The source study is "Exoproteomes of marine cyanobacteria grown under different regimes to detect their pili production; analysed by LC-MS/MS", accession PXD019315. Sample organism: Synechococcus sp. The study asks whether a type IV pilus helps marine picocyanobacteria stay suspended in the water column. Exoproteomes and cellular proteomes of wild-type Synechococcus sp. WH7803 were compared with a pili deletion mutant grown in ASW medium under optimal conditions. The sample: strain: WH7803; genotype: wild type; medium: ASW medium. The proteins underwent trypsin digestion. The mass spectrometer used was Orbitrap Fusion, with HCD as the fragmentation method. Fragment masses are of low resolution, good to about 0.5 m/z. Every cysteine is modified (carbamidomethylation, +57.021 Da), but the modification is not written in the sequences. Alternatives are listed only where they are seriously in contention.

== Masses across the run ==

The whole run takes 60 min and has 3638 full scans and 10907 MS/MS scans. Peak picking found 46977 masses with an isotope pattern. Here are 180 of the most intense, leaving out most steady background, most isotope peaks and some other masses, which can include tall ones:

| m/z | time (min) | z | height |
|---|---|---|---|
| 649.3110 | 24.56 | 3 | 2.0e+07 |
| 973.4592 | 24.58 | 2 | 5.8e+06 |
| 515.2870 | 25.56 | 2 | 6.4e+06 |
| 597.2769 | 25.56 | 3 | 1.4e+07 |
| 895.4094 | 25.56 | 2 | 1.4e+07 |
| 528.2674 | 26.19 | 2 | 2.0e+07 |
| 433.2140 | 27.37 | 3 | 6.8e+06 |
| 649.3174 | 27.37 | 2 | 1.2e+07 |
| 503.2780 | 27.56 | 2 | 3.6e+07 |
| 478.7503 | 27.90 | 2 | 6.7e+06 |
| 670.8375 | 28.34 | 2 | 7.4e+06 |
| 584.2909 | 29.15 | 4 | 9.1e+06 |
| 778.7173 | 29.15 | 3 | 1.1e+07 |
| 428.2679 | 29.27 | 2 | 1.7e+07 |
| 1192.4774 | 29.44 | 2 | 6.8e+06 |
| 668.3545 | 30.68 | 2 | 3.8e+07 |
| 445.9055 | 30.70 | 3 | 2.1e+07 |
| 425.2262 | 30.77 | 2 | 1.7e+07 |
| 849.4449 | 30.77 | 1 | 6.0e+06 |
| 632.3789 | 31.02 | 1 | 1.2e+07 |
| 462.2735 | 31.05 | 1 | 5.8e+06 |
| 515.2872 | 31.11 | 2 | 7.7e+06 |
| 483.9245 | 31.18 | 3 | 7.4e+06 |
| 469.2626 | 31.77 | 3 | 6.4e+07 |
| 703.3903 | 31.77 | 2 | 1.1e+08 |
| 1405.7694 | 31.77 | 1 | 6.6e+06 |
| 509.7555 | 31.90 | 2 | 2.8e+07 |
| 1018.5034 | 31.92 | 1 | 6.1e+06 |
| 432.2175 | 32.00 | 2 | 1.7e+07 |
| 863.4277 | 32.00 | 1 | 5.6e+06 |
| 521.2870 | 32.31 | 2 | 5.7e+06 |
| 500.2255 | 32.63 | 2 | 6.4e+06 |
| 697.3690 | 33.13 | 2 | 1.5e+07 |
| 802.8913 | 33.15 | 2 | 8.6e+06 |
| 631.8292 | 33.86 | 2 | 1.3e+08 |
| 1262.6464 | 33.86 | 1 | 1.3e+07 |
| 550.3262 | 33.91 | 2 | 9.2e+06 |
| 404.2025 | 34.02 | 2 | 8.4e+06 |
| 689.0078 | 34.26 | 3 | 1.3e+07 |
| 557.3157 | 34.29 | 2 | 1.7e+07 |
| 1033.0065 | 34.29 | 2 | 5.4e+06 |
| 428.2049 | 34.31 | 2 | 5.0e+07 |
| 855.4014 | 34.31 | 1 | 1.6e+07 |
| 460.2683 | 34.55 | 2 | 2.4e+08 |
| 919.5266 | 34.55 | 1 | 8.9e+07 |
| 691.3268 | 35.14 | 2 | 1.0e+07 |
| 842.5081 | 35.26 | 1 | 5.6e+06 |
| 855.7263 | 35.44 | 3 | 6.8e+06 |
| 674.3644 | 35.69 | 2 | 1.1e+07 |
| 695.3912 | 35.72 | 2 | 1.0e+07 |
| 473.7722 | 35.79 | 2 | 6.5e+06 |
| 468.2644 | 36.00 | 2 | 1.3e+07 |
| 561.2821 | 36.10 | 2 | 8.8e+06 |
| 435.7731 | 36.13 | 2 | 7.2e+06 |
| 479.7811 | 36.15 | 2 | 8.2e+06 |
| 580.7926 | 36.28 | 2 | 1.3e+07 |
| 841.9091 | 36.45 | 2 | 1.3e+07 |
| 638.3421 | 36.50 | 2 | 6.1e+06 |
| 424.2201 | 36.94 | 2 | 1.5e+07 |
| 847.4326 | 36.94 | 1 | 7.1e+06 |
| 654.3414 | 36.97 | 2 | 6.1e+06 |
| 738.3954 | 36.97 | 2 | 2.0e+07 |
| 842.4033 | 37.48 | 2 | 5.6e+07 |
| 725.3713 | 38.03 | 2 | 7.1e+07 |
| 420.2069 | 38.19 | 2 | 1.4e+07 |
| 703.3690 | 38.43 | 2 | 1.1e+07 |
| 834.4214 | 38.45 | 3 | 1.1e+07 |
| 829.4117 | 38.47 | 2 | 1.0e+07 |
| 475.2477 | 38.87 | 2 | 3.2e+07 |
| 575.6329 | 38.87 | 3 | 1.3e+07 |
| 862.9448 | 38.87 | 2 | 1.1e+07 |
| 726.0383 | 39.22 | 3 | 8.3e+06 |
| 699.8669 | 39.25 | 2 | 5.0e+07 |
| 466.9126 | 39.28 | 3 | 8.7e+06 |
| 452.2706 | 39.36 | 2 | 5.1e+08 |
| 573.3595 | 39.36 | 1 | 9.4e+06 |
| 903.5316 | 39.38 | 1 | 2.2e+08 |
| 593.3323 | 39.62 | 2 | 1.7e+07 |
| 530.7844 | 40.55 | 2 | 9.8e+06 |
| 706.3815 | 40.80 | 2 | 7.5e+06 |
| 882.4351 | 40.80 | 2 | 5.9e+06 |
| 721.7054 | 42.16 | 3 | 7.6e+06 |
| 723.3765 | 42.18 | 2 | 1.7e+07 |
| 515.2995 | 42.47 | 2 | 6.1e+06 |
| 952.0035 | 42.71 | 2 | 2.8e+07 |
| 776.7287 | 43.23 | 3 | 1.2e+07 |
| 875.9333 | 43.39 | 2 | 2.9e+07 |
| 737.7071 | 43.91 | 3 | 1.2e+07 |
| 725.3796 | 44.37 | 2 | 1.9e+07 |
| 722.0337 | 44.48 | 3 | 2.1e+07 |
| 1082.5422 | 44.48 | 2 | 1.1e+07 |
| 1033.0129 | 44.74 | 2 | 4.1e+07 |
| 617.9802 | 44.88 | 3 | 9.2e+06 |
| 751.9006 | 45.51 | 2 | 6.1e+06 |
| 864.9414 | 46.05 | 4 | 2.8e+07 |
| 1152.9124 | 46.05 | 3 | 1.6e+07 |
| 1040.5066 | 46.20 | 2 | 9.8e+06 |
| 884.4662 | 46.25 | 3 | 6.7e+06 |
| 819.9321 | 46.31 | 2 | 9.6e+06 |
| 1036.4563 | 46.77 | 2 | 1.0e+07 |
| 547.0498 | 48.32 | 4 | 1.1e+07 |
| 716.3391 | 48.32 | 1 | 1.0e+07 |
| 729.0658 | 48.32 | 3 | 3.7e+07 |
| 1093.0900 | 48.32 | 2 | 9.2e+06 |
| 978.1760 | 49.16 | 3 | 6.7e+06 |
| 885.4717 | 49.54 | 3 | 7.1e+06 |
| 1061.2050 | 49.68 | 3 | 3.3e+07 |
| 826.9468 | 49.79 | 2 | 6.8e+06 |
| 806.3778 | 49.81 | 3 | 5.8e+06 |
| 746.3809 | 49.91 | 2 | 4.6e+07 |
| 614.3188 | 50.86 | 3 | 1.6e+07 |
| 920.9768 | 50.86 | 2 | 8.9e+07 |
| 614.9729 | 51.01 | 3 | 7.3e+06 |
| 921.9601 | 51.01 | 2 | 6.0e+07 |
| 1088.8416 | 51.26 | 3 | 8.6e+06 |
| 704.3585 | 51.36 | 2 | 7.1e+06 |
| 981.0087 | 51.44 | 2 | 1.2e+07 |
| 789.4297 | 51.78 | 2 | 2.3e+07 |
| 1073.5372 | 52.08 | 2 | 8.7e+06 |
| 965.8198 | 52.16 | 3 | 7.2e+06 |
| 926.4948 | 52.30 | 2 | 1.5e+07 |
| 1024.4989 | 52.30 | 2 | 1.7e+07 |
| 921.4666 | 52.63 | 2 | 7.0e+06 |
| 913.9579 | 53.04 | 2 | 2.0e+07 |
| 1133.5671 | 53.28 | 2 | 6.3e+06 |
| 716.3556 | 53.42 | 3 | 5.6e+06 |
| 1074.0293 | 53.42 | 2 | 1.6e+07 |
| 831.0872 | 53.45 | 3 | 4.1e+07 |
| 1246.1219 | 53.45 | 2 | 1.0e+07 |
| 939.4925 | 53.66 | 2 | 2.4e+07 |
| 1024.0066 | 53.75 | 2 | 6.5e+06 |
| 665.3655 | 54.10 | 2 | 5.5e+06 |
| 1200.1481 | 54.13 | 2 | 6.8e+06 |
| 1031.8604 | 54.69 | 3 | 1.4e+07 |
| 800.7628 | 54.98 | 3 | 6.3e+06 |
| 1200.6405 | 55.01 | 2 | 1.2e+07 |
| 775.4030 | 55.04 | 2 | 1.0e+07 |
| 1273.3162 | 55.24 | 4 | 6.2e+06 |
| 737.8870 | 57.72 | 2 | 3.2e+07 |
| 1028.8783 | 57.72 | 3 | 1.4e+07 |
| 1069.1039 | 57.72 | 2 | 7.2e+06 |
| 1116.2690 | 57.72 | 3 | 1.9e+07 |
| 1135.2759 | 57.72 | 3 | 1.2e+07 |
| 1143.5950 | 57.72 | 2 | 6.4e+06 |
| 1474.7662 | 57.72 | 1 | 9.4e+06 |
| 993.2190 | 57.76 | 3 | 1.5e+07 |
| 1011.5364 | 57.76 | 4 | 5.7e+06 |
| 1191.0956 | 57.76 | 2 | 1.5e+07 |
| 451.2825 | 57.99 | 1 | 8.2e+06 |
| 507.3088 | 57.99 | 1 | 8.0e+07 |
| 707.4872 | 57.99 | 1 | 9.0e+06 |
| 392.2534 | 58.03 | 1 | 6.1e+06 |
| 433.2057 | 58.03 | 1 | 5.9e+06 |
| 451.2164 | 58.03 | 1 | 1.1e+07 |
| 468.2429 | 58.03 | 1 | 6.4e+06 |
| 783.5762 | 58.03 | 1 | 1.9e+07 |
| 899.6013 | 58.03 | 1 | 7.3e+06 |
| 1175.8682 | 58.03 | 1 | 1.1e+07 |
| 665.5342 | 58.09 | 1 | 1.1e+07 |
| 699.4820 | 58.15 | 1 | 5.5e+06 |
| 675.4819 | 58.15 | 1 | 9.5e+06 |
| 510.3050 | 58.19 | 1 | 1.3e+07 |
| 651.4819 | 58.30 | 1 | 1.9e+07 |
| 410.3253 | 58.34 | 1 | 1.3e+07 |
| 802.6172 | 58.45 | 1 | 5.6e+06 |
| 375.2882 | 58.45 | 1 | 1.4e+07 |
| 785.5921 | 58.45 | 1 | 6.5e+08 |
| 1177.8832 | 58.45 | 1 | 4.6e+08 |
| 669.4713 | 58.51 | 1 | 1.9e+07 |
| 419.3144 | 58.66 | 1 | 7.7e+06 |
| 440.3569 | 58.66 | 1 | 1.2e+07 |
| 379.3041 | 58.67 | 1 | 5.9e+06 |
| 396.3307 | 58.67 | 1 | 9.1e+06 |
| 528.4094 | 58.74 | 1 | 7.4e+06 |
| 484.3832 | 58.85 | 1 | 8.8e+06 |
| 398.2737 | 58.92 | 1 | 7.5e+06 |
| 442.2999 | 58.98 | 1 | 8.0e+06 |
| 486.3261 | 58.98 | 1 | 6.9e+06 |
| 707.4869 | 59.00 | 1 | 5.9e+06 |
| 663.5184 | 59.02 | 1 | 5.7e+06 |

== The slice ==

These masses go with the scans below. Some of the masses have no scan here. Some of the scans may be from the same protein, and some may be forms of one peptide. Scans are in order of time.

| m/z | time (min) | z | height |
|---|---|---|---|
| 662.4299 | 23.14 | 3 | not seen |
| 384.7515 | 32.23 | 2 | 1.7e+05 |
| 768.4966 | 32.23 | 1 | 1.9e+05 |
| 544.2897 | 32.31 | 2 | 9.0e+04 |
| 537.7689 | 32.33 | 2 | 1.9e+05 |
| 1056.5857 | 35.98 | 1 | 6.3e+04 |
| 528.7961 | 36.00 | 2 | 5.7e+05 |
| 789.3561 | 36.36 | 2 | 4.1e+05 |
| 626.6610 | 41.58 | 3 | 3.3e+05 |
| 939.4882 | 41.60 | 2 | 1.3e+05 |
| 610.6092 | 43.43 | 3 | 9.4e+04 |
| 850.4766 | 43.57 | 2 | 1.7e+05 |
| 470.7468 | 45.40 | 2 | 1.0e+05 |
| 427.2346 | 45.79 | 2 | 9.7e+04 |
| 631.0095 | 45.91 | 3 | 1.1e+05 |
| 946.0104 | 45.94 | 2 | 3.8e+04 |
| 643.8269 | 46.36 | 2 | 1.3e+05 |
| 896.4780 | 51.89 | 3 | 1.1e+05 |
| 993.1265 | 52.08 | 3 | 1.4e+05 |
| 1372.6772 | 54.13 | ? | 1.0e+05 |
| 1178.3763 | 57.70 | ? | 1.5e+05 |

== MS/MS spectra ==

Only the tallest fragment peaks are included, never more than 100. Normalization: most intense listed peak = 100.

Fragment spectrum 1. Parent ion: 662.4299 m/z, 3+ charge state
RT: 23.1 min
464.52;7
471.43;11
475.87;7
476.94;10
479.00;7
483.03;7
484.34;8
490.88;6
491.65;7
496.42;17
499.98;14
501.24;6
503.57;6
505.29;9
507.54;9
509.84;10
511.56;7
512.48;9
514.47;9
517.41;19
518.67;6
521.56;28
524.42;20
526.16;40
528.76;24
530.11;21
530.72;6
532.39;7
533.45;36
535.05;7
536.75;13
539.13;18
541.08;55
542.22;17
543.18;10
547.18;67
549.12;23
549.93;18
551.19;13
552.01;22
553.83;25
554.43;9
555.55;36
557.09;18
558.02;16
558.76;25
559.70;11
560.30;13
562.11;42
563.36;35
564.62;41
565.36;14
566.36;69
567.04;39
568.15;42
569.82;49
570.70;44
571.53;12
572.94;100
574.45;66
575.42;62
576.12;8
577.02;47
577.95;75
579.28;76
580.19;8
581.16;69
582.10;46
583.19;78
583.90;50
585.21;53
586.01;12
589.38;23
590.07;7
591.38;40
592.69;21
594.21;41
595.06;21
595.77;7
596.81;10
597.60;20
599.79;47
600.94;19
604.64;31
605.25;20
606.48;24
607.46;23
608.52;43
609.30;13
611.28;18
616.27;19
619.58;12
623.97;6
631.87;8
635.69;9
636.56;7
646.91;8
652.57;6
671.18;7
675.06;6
Best candidate: not identified

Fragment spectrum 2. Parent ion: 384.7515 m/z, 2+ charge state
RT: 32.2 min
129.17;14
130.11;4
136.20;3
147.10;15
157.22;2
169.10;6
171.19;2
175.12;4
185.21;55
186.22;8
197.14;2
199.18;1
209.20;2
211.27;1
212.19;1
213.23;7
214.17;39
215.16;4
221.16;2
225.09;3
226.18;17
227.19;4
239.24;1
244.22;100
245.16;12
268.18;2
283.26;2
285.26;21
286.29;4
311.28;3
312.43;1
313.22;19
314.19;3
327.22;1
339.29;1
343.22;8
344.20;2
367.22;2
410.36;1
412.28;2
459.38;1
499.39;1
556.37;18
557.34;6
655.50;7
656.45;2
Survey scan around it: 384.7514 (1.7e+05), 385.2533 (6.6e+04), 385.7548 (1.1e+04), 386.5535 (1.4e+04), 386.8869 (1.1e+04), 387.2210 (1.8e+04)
Best candidate: IVGGVVPK
Chance of being right: 0.99
Source protein: Elongation factor G (fusA, A0ABT6EU98, Candidatus Synechococcus)
Peak identities: y1-18 at 129.17; y1 at 147.10; a2 at 185.21; b2 at 213.23; y2-18 at 226.18; y2 at 244.22; y3 at 343.22; y6 at 556.37; y6+i at 557.34; y7 at 655.50; y7+i at 656.45

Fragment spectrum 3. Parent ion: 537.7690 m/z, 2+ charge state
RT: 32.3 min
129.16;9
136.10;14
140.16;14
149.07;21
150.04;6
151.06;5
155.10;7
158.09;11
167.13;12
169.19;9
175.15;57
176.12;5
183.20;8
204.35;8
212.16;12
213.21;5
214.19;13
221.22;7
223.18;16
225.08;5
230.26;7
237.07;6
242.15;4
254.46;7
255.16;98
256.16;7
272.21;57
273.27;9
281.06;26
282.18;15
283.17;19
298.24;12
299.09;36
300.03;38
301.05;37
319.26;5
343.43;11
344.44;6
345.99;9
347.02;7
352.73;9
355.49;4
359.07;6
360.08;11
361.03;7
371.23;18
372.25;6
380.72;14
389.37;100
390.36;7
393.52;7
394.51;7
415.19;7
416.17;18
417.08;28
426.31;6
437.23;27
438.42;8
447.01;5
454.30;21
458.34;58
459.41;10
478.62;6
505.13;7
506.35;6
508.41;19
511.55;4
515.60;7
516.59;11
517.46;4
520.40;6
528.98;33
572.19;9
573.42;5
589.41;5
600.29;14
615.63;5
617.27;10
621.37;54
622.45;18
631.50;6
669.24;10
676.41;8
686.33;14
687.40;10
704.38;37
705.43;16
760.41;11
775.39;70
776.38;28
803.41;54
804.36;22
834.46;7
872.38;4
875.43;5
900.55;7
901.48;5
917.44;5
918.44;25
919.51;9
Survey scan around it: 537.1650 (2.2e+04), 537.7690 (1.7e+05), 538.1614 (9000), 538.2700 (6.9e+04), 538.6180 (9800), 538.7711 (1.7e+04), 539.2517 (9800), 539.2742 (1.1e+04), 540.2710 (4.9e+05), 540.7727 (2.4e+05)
Best candidate: [Gln->pyro-Glu]-QADRYSVPR
Chance of being right: 0.99
Peak identities: Y immonium at 136.10; a2 at 155.10; y1-17 at 158.09; y1 at 175.15; b2 at 183.20; y2-17 at 255.16; y2 at 272.21; b3-17 at 281.06; b3 at 298.24; y3 at 371.23; y3+i at 372.25; y6(2+) at 389.37; b4-17 at 437.23; b4-17+i at 438.42; b4 at 454.30; y4 at 458.34; y4+i at 459.41; p-18(2+) at 528.98; b5-17 at 600.29; b5 at 617.27; y5 at 621.37; y5+i at 622.45; b6-18 at 686.33; b6 at 704.38; b6+i at 705.43; y6-17 at 760.41; b7 at 803.41; b7+i at 804.36; y7-17 at 875.43; b8 at 900.55; b8+i at 901.48

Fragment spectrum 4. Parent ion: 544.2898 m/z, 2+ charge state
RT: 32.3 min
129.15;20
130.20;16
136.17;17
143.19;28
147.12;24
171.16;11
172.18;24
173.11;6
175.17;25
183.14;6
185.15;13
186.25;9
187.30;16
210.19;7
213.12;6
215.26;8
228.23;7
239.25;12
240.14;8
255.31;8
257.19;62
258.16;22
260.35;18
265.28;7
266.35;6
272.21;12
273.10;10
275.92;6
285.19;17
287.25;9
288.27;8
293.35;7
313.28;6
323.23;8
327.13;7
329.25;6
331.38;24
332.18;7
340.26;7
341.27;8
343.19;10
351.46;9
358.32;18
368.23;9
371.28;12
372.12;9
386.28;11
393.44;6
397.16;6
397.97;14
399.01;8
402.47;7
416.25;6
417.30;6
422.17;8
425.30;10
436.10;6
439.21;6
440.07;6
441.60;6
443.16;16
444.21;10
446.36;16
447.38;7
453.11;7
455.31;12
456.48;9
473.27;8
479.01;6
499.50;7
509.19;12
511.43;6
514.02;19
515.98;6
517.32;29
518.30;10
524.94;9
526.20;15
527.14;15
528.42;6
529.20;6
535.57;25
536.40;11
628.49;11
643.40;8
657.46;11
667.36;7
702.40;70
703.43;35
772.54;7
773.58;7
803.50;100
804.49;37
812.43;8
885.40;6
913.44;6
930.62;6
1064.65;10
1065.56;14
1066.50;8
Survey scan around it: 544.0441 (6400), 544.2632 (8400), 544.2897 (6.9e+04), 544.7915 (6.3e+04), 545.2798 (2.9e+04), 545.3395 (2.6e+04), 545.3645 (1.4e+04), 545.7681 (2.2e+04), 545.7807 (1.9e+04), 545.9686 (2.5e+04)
Best candidate: GGGLTGQADAIK
Chance of being right: 0.99
Source protein: Small ribosomal subunit protein uS9 (rpsI, A0A2P7EI06, Synechococcus lacustris)
Peak identities: y1-18 at 129.15; y1 at 147.12; b3 at 172.18; a4 at 257.19; y2 at 260.35; b4 at 285.19; y3-18 at 313.28; y6(2+) at 323.23; y3 at 331.38; a5 at 358.32; b5-18 at 368.23; b5 at 386.28; b6-18 at 425.30; b6 at 443.16; y4 at 446.36; y11(2+) at 515.98; y5 at 517.32; y5+i at 518.30; p-18(2+) at 535.57; y7 at 702.40; y7+i at 703.43; y8 at 803.50; y8+i at 804.49

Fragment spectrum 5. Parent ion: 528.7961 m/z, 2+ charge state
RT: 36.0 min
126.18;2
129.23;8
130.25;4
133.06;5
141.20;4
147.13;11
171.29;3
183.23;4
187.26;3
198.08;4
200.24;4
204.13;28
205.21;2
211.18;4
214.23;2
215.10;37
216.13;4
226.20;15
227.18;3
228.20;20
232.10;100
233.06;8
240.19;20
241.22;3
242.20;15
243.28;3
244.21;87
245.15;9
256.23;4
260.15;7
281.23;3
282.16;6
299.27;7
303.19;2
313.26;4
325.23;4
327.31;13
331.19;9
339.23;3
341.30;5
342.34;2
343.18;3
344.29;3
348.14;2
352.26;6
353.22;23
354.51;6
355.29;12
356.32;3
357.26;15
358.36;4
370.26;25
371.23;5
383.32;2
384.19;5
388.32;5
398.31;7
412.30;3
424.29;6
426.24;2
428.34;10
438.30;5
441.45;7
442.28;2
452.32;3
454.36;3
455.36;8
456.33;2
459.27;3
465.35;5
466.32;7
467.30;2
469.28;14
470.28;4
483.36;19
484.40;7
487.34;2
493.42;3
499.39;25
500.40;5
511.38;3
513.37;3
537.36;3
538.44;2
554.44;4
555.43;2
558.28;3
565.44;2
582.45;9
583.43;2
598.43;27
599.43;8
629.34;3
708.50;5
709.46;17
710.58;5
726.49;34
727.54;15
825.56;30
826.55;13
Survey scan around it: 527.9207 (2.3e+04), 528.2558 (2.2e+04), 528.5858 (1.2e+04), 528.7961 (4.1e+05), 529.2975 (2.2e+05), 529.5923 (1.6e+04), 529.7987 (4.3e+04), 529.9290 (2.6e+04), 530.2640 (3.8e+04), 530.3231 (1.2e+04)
Best candidate: ACVQVAALPK
Chance of being right: 0.99
Source protein: Reactive intermediate/imine deaminase (C7K08_04490, A0A2P7EFR7, Synechococcus lacustris)
Peak identities: y1 at 147.13; a2 at 204.13; b2-18 at 214.23; y2-18 at 226.20; b2 at 232.10; y2 at 244.21; a3 at 303.19; b3-18 at 313.26; b3 at 331.19; y3-18 at 339.23; y3 at 357.26; y3+i at 358.36; y4 at 428.34; b4 at 459.27; y5 at 499.39; y5+i at 500.40; b5 at 558.28; y6 at 598.43; y6+i at 599.43; b6 at 629.34; y7-17 at 709.46; y7-17+i at 710.58; y7 at 726.49; y7+i at 727.54; y8 at 825.56; y8+i at 826.55

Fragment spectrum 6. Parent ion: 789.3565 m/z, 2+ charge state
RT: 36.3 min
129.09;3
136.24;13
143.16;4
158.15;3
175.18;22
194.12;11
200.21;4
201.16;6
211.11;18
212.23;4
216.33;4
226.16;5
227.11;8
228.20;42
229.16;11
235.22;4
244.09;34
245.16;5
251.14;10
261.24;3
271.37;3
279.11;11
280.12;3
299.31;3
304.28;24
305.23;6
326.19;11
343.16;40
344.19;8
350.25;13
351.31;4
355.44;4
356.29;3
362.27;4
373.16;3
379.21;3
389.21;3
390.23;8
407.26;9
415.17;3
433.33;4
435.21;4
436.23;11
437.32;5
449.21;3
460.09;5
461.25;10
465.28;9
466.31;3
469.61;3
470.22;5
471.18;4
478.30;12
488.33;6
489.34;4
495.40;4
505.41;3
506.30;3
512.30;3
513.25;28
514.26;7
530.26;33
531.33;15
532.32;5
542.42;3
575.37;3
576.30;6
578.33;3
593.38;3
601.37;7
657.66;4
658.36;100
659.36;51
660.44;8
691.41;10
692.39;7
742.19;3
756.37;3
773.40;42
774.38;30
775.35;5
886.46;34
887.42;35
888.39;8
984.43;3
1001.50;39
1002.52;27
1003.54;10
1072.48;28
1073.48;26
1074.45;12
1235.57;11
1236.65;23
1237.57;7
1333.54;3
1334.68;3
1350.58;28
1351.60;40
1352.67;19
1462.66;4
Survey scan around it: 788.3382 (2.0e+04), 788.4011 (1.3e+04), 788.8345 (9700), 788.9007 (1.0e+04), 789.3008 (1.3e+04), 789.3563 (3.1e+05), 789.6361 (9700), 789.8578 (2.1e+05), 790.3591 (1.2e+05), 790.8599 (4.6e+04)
Best candidate: VQDYADIDGAPEER
Chance of being right: 0.99
Peak identities: Y immonium at 136.24; y1-17 at 158.15; y1 at 175.18; a2 at 200.21; b2-17 at 211.11; b2 at 228.20; y2 at 304.28; b3-17 at 326.19; b3 at 343.16; y3-18 at 415.17; y3 at 433.33; a4 at 478.30; b4-18 at 488.33; b4 at 506.30; y4-18 at 512.30; y4-17 at 513.25; y4-17+i at 514.26; y4 at 530.26; y4+i at 531.33; y5 at 601.37; y6 at 658.36; y6+i at 659.36; y7-17 at 756.37; y7 at 773.40; y8 at 886.46; y9-17 at 984.43; y9 at 1001.50; y9+i at 1002.52; y10 at 1072.48; y11 at 1235.57; y12-17 at 1333.54; y12-17+i at 1334.68; y12 at 1350.58

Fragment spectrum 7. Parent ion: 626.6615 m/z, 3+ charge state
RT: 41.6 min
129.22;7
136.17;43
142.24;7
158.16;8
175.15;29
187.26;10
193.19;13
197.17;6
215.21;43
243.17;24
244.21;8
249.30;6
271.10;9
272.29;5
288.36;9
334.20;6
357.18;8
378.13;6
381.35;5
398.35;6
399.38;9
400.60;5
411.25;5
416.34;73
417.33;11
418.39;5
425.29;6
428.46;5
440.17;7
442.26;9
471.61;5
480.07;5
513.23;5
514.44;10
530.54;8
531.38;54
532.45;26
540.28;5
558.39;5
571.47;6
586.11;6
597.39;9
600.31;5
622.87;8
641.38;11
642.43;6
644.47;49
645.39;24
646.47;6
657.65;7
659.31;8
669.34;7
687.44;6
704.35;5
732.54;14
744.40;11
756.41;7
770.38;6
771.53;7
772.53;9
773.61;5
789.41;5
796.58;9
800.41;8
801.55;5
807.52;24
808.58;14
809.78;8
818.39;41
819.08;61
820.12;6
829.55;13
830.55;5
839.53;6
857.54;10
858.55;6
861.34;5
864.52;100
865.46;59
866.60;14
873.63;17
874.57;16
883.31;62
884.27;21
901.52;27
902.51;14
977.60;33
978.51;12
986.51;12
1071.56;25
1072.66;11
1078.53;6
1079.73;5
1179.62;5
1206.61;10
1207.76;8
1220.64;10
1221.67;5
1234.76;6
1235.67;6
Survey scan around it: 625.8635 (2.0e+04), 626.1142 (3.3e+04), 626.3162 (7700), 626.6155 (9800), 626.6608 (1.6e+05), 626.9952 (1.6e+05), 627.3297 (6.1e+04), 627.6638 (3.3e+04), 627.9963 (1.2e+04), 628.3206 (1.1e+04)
Best candidate: LEGDRQTTLGYIDQLR
Chance of being right: 0.99
Peak identities: Y immonium at 136.17; y1-17 at 158.16; y1 at 175.15; a2 at 215.21; b2 at 243.17; y2 at 288.36; y3-18 at 398.35; y3-17 at 399.38; y3 at 416.34; y3+i at 417.33; b8-18(2+) at 442.26; y4 at 531.38; b5 at 571.47; y5 at 644.47; y5+i at 645.39; y12(2+) at 732.54; b7 at 800.41; b7+i at 801.55; y6 at 807.52; y6+i at 808.58; y14(2+) at 818.39; y7 at 864.52; y7+i at 865.46; y15(2+) at 883.31; b8 at 901.52; b8+i at 902.51; y8 at 977.60; y8+i at 978.51; b10 at 1071.56; b10+i at 1072.66; y10 at 1179.62; b11 at 1234.76; b11+i at 1235.67

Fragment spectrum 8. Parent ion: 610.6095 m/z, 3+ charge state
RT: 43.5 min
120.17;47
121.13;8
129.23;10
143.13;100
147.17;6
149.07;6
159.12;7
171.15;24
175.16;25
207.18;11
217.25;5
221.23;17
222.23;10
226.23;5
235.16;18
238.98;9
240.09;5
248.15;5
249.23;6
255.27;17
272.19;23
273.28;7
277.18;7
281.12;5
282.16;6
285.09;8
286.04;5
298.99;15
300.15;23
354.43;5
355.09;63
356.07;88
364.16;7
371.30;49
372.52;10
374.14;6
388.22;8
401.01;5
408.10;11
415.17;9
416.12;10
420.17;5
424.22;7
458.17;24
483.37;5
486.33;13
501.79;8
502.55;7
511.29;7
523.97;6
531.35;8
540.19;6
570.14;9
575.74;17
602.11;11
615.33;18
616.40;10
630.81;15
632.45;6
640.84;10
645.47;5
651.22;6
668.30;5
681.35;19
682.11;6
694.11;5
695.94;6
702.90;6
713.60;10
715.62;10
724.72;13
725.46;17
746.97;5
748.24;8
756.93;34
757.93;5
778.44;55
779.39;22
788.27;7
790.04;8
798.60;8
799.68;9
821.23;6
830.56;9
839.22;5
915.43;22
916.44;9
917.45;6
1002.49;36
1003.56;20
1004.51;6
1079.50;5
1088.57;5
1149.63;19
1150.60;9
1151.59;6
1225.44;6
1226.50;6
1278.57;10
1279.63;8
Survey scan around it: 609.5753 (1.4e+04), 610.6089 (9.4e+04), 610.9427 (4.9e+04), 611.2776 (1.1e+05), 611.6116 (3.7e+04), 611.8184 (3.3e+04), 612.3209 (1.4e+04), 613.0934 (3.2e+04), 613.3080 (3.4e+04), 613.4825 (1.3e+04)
Best candidate: GIFSM[Oxidation]EFSHYEDVPR
Chance of being right: 0.98
Peak identities: F immonium at 120.17; a2 at 143.13; b2 at 171.15; y1 at 175.16; y2-17 at 255.27; y2 at 272.19; y3 at 371.30; y7(2+) or b8(2+) at 458.17; y4 at 486.33; y8(2+) at 501.79; y9(2+) at 575.74; y5 at 615.33; y10-18(2+) at 630.81; b6 at 681.35; y11(2+) at 713.60; y12(2+) at 756.93; y6 at 778.44; y6+i at 779.39; y13(2+) at 830.56; y7 or b8 at 915.43; y8 at 1002.49; y8+i at 1003.56; y9 at 1149.63; y9+i at 1150.60; y10 at 1278.57; y10+i at 1279.63

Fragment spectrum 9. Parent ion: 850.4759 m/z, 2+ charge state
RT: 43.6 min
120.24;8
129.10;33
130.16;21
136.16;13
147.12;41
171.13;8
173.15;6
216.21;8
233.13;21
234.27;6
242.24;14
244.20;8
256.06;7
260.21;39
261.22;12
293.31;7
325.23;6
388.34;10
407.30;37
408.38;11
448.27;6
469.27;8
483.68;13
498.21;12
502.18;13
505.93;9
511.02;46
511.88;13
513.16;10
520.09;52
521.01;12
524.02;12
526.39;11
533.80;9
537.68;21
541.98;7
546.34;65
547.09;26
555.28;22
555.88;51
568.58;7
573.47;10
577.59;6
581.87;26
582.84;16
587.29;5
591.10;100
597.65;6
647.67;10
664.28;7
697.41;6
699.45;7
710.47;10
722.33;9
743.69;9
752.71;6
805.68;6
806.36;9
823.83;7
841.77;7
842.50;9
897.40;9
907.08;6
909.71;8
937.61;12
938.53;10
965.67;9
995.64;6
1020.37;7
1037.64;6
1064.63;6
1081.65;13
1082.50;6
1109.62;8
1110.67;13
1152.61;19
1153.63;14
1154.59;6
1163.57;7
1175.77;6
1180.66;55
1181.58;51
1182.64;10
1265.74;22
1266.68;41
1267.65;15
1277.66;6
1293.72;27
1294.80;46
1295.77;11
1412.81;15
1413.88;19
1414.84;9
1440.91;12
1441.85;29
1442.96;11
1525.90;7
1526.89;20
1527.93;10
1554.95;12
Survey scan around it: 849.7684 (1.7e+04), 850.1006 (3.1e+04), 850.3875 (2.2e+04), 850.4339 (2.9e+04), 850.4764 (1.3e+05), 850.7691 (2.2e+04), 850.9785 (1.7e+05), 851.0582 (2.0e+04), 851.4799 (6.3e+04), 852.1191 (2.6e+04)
Best candidate: NTGPRPGGSITAALFLK
Chance of being right: 0.99
Peak identities: F immonium at 120.24; y1-18 at 129.10; y1 at 147.12; b2 at 216.21; y2-18 at 242.24; b3-17 at 256.06; y2 at 260.21; y3 at 407.30; y3+i at 408.38; b10(2+) at 469.27; a5 at 498.21; y10(2+) at 511.02; b11(2+) at 520.09; b5 at 526.39; b12(2+) at 555.28; y5-18 at 573.47; b13(2+) at 591.10; b9-18 at 806.36; b10 at 937.61; b12 at 1109.62; a13 at 1152.61; b13-17 at 1163.57; b13 at 1180.66; b13+i at 1181.58; a14 at 1265.74; b14 at 1293.72; a15 at 1412.81; b15 at 1440.91; a16 at 1525.90

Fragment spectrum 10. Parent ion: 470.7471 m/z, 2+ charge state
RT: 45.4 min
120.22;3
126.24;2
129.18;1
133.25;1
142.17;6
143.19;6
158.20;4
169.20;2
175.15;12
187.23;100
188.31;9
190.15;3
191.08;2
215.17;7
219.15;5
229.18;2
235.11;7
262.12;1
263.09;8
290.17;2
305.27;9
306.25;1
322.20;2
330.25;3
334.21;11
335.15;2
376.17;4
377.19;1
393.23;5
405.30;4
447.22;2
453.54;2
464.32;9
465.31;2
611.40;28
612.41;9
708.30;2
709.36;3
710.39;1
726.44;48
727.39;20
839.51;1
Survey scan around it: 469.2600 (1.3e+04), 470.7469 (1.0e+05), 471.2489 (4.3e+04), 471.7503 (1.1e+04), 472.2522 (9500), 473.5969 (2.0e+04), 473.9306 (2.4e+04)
Best candidate: TIDFAAFR
Chance of being right: 0.99
Peak identities: F immonium at 120.22; y1-17 at 158.20; y1 at 175.15; a2 at 187.23; b2 at 215.17; y2-17 at 305.27; y2 at 322.20; b3 at 330.25; y3-17 at 376.17; y3-17+i at 377.19; y3 at 393.23; y4-17 at 447.22; y4 at 464.32; y4+i at 465.31; y5 at 611.40; y5+i at 612.41; y6-17 at 709.36; y6-17+i at 710.39; y6 at 726.44; y6+i at 727.39

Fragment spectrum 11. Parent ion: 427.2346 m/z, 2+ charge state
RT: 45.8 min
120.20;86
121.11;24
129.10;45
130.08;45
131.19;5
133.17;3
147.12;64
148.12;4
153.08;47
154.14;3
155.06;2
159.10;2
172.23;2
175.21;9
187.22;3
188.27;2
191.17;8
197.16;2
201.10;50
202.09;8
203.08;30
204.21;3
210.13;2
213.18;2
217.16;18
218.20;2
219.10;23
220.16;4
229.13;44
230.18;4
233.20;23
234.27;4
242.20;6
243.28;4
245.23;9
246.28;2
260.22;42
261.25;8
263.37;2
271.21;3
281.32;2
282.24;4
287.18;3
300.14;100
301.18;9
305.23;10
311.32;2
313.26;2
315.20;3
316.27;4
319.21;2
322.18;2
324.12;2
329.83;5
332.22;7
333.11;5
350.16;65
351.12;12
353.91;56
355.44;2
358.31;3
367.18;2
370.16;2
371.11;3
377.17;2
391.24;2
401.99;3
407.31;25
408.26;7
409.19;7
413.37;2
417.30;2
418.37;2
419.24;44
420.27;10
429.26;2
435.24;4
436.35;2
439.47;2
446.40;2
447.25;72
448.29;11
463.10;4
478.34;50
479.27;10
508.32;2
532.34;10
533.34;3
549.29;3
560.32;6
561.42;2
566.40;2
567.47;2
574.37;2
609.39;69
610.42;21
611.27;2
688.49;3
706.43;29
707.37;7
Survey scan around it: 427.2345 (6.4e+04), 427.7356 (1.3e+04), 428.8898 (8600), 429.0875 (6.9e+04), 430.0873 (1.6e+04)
Best candidate: FPMAFIK
Chance of being right: 0.99
Peak identities: y1-18 at 129.10; y1 at 147.12; a2 at 217.16; y2-18 at 242.20; b2 at 245.23; y2 at 260.22; y5(2+) at 305.23; y6(2+) at 353.91; y3 at 407.31; y3+i at 408.26; b4 at 447.25; b4+i at 448.29; y4 at 478.34; y4+i at 479.27; y5 at 609.39; y5+i at 610.42; y6 at 706.43

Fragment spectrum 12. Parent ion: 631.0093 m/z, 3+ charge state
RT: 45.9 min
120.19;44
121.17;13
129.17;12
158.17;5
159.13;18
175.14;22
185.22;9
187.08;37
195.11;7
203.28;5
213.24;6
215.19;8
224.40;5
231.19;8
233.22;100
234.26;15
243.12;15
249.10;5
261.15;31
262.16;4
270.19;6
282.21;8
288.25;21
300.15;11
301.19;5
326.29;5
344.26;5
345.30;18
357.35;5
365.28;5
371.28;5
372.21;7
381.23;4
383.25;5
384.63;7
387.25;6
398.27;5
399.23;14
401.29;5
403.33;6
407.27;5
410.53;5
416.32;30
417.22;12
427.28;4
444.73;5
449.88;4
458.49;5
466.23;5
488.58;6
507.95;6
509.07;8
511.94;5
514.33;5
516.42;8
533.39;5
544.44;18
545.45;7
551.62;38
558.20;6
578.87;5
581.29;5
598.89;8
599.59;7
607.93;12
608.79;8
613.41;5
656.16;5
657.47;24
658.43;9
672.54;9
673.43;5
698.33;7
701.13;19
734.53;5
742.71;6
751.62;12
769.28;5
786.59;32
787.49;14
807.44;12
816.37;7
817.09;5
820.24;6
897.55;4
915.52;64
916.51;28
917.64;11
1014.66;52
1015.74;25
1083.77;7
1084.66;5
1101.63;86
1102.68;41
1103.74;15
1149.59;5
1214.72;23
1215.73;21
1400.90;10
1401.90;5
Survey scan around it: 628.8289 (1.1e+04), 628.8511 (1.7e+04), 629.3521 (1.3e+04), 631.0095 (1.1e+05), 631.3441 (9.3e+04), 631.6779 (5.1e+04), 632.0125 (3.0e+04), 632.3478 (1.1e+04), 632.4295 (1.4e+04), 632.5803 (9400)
Best candidate: FLETGELSVEELKAGIR
Chance of being right: 0.99
Peak identities: F immonium at 120.19; y1-17 at 158.17; y1 at 175.14; a2 at 233.22; b2-18 at 243.12; b2 at 261.15; y2-18 at 270.19; y2 at 288.25; y3 at 345.30; b3-18 at 372.21; y4-18 at 398.27; y4-17 at 399.23; y4 at 416.32; y4+i at 417.22; y8(2+) at 458.49; y9(2+) at 507.95; y5 at 544.44; y5+i at 545.45; y10(2+) at 551.62; y11-18(2+) at 598.89; y11(2+) at 607.93; y6 at 657.47; y6+i at 658.43; y12(2+) at 672.54; y13(2+) at 701.13; y14(2+) at 751.62; y7 at 786.59; y7+i at 787.49; y8-18 at 897.55; y8 at 915.52; y8+i at 916.51; y9 at 1014.66; y9+i at 1015.74; y10 at 1101.63; y10+i at 1102.68; y11 at 1214.72; y11+i at 1215.73; y13 at 1400.90; y13+i at 1401.90

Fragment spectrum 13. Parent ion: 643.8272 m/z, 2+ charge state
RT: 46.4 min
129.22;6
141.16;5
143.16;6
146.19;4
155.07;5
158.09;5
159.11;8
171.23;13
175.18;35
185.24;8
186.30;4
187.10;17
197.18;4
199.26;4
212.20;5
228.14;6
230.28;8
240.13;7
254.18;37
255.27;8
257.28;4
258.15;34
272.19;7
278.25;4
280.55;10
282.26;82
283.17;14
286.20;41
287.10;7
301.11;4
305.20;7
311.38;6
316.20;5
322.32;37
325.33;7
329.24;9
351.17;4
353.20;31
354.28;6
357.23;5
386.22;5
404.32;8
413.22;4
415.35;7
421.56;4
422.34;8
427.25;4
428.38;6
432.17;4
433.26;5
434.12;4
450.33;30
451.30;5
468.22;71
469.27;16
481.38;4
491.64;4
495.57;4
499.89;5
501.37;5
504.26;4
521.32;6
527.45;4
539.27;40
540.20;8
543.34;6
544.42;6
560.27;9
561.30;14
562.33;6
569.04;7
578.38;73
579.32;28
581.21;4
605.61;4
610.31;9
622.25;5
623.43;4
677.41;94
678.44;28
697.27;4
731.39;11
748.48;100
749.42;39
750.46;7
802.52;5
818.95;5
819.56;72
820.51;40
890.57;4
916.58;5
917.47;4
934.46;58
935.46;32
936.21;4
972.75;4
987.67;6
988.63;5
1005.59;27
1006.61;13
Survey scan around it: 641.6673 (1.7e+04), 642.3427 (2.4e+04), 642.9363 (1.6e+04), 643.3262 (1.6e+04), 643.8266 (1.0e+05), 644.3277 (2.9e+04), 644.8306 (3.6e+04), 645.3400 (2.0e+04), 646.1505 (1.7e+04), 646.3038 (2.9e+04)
Best candidate: [Gln->pyro-Glu]-QAVADAAVQQFR
Chance of being right: 0.99
Peak identities: a2 at 155.07; y1 at 175.18; a3 at 254.18; b3 at 282.26; y2-17 at 305.20; y2 at 322.32; a4 at 325.33; b4 at 353.20; b4+i at 354.28; y3-17 at 433.26; y3 at 450.33; b5 at 468.22; b5+i at 469.27; b6-18 at 521.32; b6 at 539.27; b6+i at 540.20; y4-18 at 560.27; y4-17 at 561.30; y4-17+i at 562.33; y4 at 578.38; y4+i at 579.32; b7 at 610.31; y5 at 677.41; y5+i at 678.44; y6-17 at 731.39; y6 at 748.48; y6+i at 749.42; y7-17 at 802.52; y7 at 819.56; y7+i at 820.51; y8-18 at 916.58; y8 at 934.46; y8+i at 935.46; y9 at 1005.59; y9+i at 1006.61

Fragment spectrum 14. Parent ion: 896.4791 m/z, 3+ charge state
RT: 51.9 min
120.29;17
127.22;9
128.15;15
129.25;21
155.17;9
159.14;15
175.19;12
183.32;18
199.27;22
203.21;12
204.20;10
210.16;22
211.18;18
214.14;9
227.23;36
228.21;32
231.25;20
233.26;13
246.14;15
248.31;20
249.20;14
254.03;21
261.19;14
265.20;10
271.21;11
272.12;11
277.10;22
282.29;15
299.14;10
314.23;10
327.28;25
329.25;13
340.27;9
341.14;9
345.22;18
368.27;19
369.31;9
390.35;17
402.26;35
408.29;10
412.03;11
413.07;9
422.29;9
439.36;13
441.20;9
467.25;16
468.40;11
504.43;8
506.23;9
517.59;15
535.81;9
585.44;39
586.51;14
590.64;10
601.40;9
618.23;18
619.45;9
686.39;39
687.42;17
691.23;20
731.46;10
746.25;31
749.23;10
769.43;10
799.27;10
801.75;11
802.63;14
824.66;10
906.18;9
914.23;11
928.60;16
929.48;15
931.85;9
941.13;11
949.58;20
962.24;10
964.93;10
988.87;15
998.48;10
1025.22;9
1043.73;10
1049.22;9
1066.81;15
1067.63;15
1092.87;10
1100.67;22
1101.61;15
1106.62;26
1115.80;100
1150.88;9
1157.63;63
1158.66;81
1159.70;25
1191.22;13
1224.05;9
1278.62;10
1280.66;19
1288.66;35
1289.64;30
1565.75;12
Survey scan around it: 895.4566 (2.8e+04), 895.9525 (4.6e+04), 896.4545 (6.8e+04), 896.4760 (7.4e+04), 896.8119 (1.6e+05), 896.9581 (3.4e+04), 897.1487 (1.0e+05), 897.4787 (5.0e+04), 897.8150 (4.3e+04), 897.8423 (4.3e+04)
Best candidate: GTSVLPGVNVGQGKDDTLFALTDGVVK
Chance of being right: 0.98
Peak identities: b2 at 159.14; y2 or b3 at 246.14; y3-18 or b4-18 at 327.28; y3 or b4 at 345.22; y4 at 402.26; y6 at 618.23; y7 at 731.46; y8 at 802.63; y9 at 949.58; y19(2+) at 988.87; y22(2+) at 1115.80; y12 at 1278.62

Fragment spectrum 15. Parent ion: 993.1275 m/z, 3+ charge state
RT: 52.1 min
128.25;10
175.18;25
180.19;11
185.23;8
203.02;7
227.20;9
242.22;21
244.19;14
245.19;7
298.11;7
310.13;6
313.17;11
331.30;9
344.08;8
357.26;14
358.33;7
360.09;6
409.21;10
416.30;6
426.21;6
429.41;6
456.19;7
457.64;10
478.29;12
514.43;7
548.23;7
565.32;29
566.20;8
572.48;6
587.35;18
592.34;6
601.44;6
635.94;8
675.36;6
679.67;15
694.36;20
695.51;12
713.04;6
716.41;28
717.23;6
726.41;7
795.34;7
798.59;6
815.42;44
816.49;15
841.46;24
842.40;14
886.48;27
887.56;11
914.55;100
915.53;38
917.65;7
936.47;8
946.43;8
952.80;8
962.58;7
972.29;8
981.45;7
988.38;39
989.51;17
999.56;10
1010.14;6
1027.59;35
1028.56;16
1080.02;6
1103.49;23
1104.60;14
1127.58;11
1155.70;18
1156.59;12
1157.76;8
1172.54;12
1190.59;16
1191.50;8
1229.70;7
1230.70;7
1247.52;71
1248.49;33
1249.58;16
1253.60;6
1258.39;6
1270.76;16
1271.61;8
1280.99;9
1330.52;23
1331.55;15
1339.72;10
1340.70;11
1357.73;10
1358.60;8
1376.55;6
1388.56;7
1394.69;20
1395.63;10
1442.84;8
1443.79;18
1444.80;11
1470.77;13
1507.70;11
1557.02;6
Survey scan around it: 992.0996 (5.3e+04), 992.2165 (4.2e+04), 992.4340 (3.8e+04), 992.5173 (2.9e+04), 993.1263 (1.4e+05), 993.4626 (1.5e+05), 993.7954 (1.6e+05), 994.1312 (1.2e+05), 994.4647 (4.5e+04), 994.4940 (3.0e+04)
Best candidate: SRVEDEVVLQDSLLM[Oxidation]GSDFFESSSER
Chance of being right: 0.99
Peak identities: y1 at 175.18; b2-17 at 227.20; b2 at 244.19; y4 at 478.29; b9(2+) at 514.43; y5-17 at 548.23; y5 at 565.32; y5+i at 566.20; b5 at 587.35; b11(2+) at 635.94; b12(2+) at 679.67; y6 at 694.36; y6+i at 695.51; b6 at 716.41; b6+i at 717.23; b7 at 815.42; b7+i at 816.49; y7 at 841.46; y7+i at 842.40; b8 at 914.55; b8+i at 915.53; y8 at 988.38; y8+i at 989.51; a9 at 999.56; b9 at 1027.59; b9+i at 1028.56; y9 at 1103.49; y9+i at 1104.60; b10 at 1155.70; b10+i at 1156.59; y10-18 at 1172.54; y10 at 1190.59; y10+i at 1191.50; y11 at 1247.52; y11+i at 1248.49; b11 at 1270.76; b11+i at 1271.61; b12-18 at 1339.72; b12-17 at 1340.70; b12 at 1357.73; b12+i at 1358.60; y12-18 at 1376.55; y12 at 1394.69; y12+i at 1395.63; b13 at 1470.77; y13 at 1507.70

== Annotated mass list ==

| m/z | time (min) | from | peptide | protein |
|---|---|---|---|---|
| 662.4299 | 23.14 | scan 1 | unlabelled | - |
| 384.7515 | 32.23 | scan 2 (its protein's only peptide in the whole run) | IVGGVVPK | fusA (rests on one peptide) |
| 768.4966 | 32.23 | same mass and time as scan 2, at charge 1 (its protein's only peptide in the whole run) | IVGGVVPK | fusA (rests on one peptide) |
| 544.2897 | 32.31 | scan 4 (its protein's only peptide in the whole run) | GGGLTGQADAIK | rpsI (rests on one peptide) |
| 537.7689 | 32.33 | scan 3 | [Gln->pyro-Glu]-QADRYSVPR | - |
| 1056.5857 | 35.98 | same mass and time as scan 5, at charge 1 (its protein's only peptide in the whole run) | ACVQVAALPK | Reactive intermediate/imine deaminase (A0A2P7EFR7) (rests on one peptide) |
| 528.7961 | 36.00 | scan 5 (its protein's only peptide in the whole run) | ACVQVAALPK | Reactive intermediate/imine deaminase (A0A2P7EFR7) (rests on one peptide) |
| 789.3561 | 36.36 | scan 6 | VQDYADIDGAPEER | - |
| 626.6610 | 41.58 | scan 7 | LEGDRQTTLGYIDQLR | - |
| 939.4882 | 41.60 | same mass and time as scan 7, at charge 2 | LEGDRQTTLGYIDQLR | - |
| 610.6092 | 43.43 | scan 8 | GIFSM[Oxidation]EFSHYEDVPR | - |
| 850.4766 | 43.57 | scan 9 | NTGPRPGGSITAALFLK | - |
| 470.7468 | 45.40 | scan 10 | TIDFAAFR | - |
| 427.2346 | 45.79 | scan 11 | FPMAFIK | - |
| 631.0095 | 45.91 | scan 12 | FLETGELSVEELKAGIR | - |
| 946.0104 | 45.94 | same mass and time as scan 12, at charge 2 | FLETGELSVEELKAGIR | - |
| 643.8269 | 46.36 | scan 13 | [Gln->pyro-Glu]-QAVADAAVQQFR | - |
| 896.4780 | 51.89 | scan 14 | GTSVLPGVNVGQGKDDTLFALTDGVVK | - |
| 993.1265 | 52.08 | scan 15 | SRVEDEVVLQDSLLM[Oxidation]GSDFFESSSER | - |
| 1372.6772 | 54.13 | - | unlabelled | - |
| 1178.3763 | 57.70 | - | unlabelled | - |